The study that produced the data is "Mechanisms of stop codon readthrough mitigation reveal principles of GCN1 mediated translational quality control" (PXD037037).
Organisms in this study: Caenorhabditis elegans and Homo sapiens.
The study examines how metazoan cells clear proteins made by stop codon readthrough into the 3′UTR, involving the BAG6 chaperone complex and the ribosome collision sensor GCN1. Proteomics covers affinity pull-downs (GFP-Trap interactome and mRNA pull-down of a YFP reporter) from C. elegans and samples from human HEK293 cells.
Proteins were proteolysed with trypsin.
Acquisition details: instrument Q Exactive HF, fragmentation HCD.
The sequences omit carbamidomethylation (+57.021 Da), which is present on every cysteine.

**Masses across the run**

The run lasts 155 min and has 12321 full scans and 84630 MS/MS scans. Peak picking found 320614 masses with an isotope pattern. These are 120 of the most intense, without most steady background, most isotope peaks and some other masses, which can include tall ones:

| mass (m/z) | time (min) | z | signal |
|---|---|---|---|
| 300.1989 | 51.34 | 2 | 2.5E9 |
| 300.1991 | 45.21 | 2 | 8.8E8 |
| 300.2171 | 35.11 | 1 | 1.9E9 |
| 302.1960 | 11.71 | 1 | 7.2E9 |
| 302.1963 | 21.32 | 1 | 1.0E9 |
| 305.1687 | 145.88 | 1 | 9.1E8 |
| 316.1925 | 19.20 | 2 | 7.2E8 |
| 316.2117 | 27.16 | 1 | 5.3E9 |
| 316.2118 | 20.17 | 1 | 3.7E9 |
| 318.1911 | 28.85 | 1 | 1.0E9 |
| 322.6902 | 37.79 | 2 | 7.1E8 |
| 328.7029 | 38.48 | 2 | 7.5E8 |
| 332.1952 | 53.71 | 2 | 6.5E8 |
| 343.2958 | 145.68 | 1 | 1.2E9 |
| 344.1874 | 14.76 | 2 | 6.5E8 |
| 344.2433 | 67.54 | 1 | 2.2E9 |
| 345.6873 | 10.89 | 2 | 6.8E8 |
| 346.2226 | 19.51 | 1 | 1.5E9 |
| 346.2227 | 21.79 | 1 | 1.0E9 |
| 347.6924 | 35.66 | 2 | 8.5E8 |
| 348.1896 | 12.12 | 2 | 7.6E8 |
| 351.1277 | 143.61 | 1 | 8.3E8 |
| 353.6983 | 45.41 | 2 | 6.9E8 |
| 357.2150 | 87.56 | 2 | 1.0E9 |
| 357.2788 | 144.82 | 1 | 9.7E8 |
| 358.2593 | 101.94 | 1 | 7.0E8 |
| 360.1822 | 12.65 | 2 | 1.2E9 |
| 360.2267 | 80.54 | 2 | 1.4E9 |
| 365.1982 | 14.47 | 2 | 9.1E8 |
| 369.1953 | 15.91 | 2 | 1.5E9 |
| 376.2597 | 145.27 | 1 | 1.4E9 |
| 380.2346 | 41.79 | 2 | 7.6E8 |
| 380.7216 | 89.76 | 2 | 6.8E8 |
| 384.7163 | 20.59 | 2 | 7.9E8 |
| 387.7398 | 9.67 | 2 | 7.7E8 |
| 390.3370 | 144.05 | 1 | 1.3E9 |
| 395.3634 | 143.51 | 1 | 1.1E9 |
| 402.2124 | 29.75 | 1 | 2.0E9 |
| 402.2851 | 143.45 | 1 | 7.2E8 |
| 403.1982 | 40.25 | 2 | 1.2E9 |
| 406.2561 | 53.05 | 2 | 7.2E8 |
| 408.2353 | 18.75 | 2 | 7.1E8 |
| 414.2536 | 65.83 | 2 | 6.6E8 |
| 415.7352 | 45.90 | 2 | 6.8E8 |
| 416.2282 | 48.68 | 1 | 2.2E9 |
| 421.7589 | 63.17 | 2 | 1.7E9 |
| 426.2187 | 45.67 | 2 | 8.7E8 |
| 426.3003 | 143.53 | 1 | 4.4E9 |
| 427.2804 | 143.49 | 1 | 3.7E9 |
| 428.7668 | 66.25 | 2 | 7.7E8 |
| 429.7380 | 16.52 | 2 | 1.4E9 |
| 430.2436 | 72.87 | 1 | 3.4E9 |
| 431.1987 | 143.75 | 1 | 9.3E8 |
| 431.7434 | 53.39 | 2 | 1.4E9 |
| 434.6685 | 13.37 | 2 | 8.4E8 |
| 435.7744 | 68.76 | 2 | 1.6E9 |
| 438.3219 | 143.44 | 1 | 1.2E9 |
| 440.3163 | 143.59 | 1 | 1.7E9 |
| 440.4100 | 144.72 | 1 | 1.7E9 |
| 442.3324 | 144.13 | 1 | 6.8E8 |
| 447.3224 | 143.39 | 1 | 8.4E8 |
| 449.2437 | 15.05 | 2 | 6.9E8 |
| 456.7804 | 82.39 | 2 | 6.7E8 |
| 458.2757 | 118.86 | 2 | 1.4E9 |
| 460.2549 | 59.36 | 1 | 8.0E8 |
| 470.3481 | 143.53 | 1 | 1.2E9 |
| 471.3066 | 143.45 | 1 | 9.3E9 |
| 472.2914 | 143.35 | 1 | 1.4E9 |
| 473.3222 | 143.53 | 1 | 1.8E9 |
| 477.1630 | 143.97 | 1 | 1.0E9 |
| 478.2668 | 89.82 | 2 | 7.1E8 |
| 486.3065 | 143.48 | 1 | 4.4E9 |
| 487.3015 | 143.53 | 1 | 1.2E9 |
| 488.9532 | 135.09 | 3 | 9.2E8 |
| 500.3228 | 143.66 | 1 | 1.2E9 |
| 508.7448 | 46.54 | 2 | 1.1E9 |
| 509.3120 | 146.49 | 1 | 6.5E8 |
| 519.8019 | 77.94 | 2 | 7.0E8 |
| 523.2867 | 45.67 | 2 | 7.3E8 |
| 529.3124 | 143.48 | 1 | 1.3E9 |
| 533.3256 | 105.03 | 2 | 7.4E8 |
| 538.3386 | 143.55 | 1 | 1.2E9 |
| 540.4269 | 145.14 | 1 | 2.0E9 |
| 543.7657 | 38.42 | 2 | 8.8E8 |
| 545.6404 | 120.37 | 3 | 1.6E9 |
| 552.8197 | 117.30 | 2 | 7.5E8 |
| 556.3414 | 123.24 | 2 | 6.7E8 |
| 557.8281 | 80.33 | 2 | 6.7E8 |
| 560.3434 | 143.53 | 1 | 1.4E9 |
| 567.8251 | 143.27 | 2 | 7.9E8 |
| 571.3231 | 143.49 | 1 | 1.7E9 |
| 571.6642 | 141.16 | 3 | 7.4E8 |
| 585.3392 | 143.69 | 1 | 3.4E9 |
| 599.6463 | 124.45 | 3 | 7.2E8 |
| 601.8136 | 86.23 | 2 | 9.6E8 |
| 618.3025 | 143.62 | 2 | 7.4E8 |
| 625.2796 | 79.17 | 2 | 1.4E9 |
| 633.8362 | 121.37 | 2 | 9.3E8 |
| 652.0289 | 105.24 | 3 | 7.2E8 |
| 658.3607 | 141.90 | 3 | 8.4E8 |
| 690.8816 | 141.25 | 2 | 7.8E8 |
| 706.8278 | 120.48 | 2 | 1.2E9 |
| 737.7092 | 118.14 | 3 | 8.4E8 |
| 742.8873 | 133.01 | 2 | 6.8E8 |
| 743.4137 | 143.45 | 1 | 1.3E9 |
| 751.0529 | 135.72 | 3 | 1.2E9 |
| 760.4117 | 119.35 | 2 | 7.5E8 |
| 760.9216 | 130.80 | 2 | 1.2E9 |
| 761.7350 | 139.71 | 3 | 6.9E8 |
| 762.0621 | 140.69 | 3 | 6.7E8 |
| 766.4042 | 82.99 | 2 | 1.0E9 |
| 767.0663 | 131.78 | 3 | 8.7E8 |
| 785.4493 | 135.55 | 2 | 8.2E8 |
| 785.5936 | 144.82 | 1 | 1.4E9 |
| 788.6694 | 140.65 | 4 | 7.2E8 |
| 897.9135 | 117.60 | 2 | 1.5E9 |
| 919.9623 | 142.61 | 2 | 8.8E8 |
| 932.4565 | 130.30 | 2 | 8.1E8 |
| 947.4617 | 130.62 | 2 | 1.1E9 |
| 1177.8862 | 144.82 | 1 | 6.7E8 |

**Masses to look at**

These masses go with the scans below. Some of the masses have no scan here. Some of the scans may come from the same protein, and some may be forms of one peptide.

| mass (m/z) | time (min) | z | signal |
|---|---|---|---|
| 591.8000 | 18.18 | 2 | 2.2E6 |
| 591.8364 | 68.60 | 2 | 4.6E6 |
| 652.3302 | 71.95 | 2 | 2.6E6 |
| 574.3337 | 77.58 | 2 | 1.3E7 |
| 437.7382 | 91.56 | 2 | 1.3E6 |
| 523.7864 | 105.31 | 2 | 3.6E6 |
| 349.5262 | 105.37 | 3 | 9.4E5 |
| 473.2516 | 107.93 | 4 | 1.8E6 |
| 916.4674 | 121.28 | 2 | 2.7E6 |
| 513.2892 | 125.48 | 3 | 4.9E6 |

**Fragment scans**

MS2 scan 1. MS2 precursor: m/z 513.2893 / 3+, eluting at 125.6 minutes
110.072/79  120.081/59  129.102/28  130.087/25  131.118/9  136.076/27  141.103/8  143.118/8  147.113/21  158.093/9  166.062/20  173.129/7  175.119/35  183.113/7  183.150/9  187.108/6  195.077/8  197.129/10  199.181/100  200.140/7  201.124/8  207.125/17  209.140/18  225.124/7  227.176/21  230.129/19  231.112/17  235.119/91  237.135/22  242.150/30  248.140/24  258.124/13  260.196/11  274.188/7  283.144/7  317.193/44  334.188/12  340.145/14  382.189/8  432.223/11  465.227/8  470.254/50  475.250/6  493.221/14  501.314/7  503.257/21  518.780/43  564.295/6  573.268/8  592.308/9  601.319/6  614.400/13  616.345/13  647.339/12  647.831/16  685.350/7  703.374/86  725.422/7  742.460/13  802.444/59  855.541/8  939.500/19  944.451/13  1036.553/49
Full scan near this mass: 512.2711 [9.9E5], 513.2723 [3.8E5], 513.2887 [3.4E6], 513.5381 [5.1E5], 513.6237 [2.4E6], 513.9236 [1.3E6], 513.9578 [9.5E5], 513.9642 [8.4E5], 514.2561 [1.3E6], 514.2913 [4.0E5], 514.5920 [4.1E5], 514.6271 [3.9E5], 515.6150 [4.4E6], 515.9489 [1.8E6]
Hits:
#1 LLQFPHVSIADAAR [99%]
From: Vacuolar protein sorting-associated protein 16 homolog (vps-16, Q11182)
What each peak is: 199.181 a2 | 235.119 int(PH) | 703.374 y7 | 110.072 H immonium | 120.081 F immonium | 802.444 y8 | 470.254 y9++ | 1036.553 y10 | 317.193 y3 | 518.780 y10++ | 175.119 y1 | 242.150 int(LQ) | 237.135 int(HV) | 227.176 b2 | 503.257 y5 | 939.500 y9 | 209.140 int(HV-CO) | 207.125 int(PH-CO) | 647.831 y12-NH3++ | 616.345 y6 | 334.188 int(PHV) | 647.339 y12-H2O++ | 432.223 y4 | 158.093 y1-NH3 | 201.124 int(SI) | 382.189 int(FPH) | 173.129 int(SI-CO) | 183.113 int(SI-H2O) | 187.108 int(VS)

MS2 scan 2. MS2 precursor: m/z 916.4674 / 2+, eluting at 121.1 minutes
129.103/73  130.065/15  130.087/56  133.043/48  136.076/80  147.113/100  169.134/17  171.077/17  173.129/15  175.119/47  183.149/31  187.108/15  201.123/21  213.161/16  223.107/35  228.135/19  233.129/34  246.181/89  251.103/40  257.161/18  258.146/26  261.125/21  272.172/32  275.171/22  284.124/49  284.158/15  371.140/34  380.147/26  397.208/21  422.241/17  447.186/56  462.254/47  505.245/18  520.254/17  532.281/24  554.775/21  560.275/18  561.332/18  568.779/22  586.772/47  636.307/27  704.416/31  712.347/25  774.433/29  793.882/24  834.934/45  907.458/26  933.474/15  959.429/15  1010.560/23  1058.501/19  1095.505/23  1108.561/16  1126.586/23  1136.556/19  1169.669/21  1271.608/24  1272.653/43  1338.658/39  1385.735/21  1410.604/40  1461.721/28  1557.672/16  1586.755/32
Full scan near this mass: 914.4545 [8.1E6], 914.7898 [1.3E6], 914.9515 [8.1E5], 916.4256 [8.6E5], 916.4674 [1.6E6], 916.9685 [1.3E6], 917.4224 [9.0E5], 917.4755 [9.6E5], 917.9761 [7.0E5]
Hits:
#1 YPGEIFDHVNVVTDVK [99%]
From: DFDF domain-containing protein (edc-3, Q21740)
What each peak is: 147.113 y1 | 246.181 y2 | 136.076 Y immonium | 129.103 y1-H2O | 447.186 b4 | 130.087 y1-NH3 | 284.124 int(PGE) | 586.772 b10++ | 462.254 y4 | 834.934 y15++ | 1272.653 y11 | 233.129 a2 | 1586.755 b14 | 774.433 y7 | 636.307 b11++ | 907.458 precursor-H2O++ | 532.281 a5 | 1271.608 b11 | 793.882 b14++ | 1010.560 y9 | 554.775 y10-NH3++ | 1385.735 y12 | 201.123 int(VT) | 261.125 b2 | 397.208 int(PGEI) | 1058.501 b9 | 560.275 b5 | 561.332 y5 | 1108.561 y10-NH3 | 173.129 int(VT-CO) | 959.429 b8

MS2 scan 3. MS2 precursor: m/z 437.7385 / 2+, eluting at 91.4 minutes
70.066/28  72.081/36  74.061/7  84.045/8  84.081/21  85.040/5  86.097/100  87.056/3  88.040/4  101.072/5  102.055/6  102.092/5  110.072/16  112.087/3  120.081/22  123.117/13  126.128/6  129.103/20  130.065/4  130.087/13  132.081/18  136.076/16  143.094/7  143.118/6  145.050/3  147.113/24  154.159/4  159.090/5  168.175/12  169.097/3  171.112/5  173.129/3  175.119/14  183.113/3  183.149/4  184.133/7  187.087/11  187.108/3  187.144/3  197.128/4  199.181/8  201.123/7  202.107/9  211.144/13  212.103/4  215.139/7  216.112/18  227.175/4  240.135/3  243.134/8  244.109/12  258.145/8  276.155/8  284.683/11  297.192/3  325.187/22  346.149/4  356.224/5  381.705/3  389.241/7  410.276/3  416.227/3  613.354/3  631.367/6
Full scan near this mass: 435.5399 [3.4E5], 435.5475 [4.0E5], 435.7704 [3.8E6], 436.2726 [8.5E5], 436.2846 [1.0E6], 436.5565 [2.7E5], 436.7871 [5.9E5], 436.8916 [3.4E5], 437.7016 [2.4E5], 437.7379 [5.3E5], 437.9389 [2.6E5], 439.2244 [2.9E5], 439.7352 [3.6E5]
Hits:
#1 GWEILEK [85%]
From: 26S proteasome non-ATPase regulatory subunit 5 (CELE_F35G12.12, Q20058)
What each peak is: 86.097 L/I immonium | 147.113 y1 | 84.081 K-NH3 immonium | 129.103 y1-H2O | 216.112 a2 | 130.087 y1-NH3 | 244.109 b2 | 258.145 y2-H2O | 84.045 E-H2O immonium | 276.155 y2 | 389.241 y3 | 102.055 E immonium | 631.367 y5 | 159.090 W immonium | 613.354 y5-H2O

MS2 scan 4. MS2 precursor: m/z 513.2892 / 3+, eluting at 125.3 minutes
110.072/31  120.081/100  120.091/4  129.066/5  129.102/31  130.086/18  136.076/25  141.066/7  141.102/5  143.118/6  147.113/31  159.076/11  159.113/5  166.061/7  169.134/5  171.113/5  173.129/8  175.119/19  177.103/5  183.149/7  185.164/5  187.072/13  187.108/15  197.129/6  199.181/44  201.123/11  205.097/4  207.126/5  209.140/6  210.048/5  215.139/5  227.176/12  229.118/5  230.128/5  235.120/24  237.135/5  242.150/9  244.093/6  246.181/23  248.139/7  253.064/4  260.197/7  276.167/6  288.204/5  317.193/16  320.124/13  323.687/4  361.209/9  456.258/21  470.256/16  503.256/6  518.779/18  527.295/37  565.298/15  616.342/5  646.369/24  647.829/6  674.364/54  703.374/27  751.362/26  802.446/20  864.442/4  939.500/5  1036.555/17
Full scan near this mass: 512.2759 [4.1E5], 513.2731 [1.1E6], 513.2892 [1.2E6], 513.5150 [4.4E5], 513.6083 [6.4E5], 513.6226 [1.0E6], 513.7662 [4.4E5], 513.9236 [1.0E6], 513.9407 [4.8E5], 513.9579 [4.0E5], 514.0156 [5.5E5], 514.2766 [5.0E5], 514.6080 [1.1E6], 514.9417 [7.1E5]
The same precursor as scan 1 and at about the same time. Shared peaks include that scan's y5, y6, y7, y8, y9, y9++, y10 and y10++.
Hits:
#1 LLQFPHVSIADAAR [99%]
From: Vacuolar protein sorting-associated protein 16 homolog (vps-16, Q11182)
What each peak is: 120.081 F immonium | 199.181 a2 | 110.072 H immonium | 703.374 y7 | 802.446 y8 | 175.119 y1 | 518.779 y10++ | 1036.555 y10 | 470.256 y9++ | 317.193 y3 | 227.176 b2 | 503.256 y5 | 647.829 y12-NH3++ | 616.342 y6 | 939.500 y9
Further peaks fit a co-eluting peptide: ARIDAFLGEGFDVK, 3+, precursor 513.27. Ions: 147.113 y1 | 246.181 y2 | 361.209 y3 | 456.258 b4 | 527.295 b5 | 565.298 y5 | 674.364 b6 | 751.362 y7 | 864.442 y8

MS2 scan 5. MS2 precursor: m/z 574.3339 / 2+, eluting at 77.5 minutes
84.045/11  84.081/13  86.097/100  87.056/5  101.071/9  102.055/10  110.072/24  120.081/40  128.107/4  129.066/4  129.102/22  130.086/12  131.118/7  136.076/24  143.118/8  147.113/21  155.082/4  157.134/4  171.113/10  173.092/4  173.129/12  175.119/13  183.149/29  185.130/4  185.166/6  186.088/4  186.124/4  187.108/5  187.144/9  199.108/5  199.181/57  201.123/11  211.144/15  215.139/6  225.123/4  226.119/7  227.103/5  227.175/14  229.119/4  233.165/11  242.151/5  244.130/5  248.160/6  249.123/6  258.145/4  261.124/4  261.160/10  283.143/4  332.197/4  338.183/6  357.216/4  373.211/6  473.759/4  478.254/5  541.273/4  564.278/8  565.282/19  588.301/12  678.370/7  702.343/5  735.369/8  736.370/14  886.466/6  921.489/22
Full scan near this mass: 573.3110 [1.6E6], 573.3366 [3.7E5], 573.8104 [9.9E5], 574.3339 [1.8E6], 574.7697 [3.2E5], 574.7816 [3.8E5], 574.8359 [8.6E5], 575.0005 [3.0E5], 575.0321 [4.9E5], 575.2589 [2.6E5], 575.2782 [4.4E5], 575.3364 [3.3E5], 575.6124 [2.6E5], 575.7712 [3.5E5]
Hits:
#1 LIGSVISTETK [99%]
From: DFDF domain-containing protein (edc-3, Q21740)
What each peak is: 86.097 L/I immonium | 199.181 a2 | 129.102 y1-H2O | 921.489 y9 | 147.113 y1 | 565.282 y5 | 227.175 b2 | 84.081 K-NH3 immonium | 130.086 y1-NH3 | 84.045 E-H2O immonium | 102.055 E immonium | 226.119 int(GSV-H2O) | 678.370 y6 | 248.160 y2 | 244.130 int(GSV) | 478.254 y4 | 357.216 int(IGSV) | 283.143 y5++ | 258.145 int(IGS)

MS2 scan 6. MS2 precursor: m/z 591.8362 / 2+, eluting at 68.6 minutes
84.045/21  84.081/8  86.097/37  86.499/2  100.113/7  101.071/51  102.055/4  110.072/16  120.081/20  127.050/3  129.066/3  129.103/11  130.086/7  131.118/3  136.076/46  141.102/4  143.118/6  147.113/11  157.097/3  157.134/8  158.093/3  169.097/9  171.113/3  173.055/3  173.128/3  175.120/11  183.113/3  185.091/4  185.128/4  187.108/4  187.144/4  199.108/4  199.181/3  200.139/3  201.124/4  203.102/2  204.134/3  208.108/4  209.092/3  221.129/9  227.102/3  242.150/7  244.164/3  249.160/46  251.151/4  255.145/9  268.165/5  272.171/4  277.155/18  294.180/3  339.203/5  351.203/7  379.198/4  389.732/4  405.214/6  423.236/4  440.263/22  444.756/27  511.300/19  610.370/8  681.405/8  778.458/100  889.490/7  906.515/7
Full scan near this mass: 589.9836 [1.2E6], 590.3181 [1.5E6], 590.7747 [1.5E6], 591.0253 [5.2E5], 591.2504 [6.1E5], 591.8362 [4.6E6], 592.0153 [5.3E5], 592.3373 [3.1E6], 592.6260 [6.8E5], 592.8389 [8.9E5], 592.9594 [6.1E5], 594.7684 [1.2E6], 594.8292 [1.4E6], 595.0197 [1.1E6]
Hits:
#1 YLQPAVAPAPR [99%]
From: 26S proteasome non-ATPase regulatory subunit 5 (CELE_F35G12.12, Q20058)
What each peak is: 778.458 y8 | 101.071 Q immonium | 136.076 Y immonium | 249.160 a2 | 86.097 L/I immonium | 440.263 y4 | 84.045 Q-NH3 immonium | 511.300 y5 | 277.155 b2 | 175.120 y1 | 255.145 y2-NH3 | 169.097 int(PA) | 681.405 y7 | 610.370 y6 | 242.150 int(LQ) | 906.515 y9 | 889.490 y9-NH3 | 143.118 int(AV-CO) | 405.214 b3 | 339.203 int(LQP) | 268.165 int(PAV) | 423.236 y4-NH3 | 389.732 y8++ | 272.171 y2 | 141.102 int(PA-CO) | 171.113 int(AV) | 158.093 y1-NH3

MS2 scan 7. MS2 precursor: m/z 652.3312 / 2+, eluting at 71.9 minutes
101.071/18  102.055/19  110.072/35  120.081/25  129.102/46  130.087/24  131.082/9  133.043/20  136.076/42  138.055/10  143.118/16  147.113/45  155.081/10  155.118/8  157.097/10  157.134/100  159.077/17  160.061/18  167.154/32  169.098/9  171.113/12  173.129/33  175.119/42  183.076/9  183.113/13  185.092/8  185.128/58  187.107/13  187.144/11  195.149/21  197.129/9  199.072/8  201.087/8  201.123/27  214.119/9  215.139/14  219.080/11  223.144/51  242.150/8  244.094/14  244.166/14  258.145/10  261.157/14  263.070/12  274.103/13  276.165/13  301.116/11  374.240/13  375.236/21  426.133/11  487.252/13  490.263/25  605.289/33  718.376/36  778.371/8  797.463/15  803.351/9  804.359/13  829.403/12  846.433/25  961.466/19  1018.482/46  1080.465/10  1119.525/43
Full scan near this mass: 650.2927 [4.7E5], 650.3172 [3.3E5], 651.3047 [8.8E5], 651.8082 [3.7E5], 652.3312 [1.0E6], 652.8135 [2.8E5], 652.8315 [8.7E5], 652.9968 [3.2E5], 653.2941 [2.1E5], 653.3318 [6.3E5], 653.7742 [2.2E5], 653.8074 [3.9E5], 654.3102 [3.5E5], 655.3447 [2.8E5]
Hits:
#1 ALTGDQLDDVTR [99%]
From: Splicing factor Cactin (cacn-1, G5EG14)
What each peak is: 157.134 a2 | 185.128 b2 | 1018.482 y9 | 1119.525 y10 | 175.119 y1 | 718.376 y6 | 605.289 y5 | 846.433 y7 | 490.263 y4 | 375.236 y3 | 961.466 y8 | 101.071 Q immonium | 274.103 int(TGD) | 276.165 y2 | 829.403 y7-NH3 | 301.116 int(GDQ)

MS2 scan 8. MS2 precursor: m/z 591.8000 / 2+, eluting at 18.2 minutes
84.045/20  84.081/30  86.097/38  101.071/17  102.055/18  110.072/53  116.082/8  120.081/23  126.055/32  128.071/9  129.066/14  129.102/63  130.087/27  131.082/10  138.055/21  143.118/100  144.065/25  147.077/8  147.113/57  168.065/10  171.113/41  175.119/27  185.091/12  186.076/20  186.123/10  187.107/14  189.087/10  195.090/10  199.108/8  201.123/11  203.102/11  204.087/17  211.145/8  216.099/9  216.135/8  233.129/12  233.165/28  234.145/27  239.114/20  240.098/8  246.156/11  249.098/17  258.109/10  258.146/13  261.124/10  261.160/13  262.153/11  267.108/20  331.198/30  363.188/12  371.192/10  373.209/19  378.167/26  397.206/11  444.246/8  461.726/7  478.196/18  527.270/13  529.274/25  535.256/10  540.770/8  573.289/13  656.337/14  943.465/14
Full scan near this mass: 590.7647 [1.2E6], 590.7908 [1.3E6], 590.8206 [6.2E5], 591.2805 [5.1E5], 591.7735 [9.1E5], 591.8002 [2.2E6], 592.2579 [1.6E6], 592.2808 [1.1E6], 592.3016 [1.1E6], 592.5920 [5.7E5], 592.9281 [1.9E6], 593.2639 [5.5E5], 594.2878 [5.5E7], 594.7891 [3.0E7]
Hits:
#1 LFEHHSTPSK [99%]
From: DFDF domain-containing protein (edc-3, Q21740)
What each peak is: 129.102 y1-H2O | 147.113 y1 | 110.072 H immonium | 86.097 L/I immonium | 84.081 K-NH3 immonium | 331.198 y3 | 233.165 a2 | 234.145 y2 | 130.087 y1-NH3 | 120.081 F immonium | 84.045 E-H2O immonium | 102.055 E immonium | 656.337 y6 | 261.160 b2 | 397.206 y7++ | 535.256 y9++ | 216.135 y2-H2O | 461.726 y8++

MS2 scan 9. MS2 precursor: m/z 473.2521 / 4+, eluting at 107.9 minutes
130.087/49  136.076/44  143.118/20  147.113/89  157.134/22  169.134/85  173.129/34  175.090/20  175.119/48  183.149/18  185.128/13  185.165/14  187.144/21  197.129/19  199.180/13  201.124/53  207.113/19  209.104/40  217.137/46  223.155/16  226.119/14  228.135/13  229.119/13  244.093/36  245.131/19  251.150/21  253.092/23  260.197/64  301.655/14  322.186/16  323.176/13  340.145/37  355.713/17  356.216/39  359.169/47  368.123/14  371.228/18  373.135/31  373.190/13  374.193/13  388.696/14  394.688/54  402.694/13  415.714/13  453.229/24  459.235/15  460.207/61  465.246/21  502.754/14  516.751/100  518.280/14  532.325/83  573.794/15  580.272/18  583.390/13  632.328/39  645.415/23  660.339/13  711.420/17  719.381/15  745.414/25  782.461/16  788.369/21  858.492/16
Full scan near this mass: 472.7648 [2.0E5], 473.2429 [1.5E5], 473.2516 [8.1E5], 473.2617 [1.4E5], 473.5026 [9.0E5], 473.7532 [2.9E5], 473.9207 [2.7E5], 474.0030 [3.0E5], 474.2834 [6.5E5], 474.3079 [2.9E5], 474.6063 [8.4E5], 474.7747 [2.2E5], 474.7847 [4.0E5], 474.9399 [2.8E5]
Hits:
#1 LMAHLVDHDLINEELK [99%]
From: 26S proteasome non-ATPase regulatory subunit 5 (CELE_F35G12.12, Q20058)
What each peak is: 516.751 b9++ | 147.113 y1 | 260.197 y2 | 130.087 y1-NH3 | 217.137 a2 | 632.328 y5 | 340.145 int(MAH) | 373.135 int(NEE) | 745.414 y6 | 453.229 b4 | 465.246 int(HLVD) | 245.131 b2 | 371.228 y3-H2O | 322.186 int(AHL) | 858.492 y7 | 459.235 b8++ | 719.381 y12++ | 518.280 y4

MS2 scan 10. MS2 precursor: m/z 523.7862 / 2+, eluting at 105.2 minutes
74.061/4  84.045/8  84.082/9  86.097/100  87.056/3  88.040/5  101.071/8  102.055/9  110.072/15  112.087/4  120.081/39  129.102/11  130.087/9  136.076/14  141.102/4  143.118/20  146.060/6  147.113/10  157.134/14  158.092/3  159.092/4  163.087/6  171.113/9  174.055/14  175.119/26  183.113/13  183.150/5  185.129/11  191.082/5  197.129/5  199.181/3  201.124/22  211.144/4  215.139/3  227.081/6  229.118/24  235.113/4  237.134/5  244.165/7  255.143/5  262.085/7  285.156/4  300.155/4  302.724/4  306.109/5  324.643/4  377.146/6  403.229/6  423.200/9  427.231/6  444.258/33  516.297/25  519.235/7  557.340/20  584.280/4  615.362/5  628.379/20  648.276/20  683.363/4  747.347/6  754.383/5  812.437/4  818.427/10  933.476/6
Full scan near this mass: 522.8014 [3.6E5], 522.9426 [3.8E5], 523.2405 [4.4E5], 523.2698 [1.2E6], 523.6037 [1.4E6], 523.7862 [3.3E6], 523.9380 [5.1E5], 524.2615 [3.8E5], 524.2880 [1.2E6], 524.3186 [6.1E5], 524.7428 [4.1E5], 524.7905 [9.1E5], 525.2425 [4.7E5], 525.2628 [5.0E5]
Hits:
#1 SVRTLAEDR [90%]
From: Protein rpi-1 (rpi-1, Q69Z08)
What each peak is: 86.097 L/I immonium | 444.258 b4 | 175.119 y1 | 628.379 b6 | 557.340 b5 | 102.055 E immonium | 84.045 E-H2O immonium | 427.231 b4-NH3 | 88.040 D immonium | 74.061 T immonium | 112.087 R-NH3 immonium | 158.092 y1-NH3

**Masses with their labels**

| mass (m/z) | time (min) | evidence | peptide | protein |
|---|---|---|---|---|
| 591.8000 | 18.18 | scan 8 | LFEHHSTPSK | edc-3 |
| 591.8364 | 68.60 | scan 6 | YLQPAVAPAPR | 26S proteasome non-ATPase regulatory subunit 5 (Q20058) |
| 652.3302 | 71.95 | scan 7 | ALTGDQLDDVTR | cacn-1 |
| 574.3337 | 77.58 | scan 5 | LIGSVISTETK | edc-3 |
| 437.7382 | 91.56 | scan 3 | GWEILEK | 26S proteasome non-ATPase regulatory subunit 5 (Q20058) |
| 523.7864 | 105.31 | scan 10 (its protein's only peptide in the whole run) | SVRTLAEDR | rpi-1 (rests on one peptide) |
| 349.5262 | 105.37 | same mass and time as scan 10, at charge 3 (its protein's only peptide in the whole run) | SVRTLAEDR | rpi-1 (rests on one peptide) |
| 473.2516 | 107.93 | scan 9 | LMAHLVDHDLINEELK | 26S proteasome non-ATPase regulatory subunit 5 (Q20058) |
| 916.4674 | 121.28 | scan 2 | YPGEIFDHVNVVTDVK | edc-3 |
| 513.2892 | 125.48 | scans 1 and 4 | LLQFPHVSIADAAR | vps-16 |

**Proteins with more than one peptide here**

- Scans 2, 5 and 8: 3 peptides of DFDF domain-containing protein (edc-3, Q21740). These scans cover residues 5-15, 144-153 and 417-432 of its 566 residues.
- Scans 3, 6 and 9: 3 peptides of 26S proteasome non-ATPase regulatory subunit 5 (CELE_F35G12.12, Q20058). These scans cover residues 27-33, 141-156 and 475-485 of its 491 residues.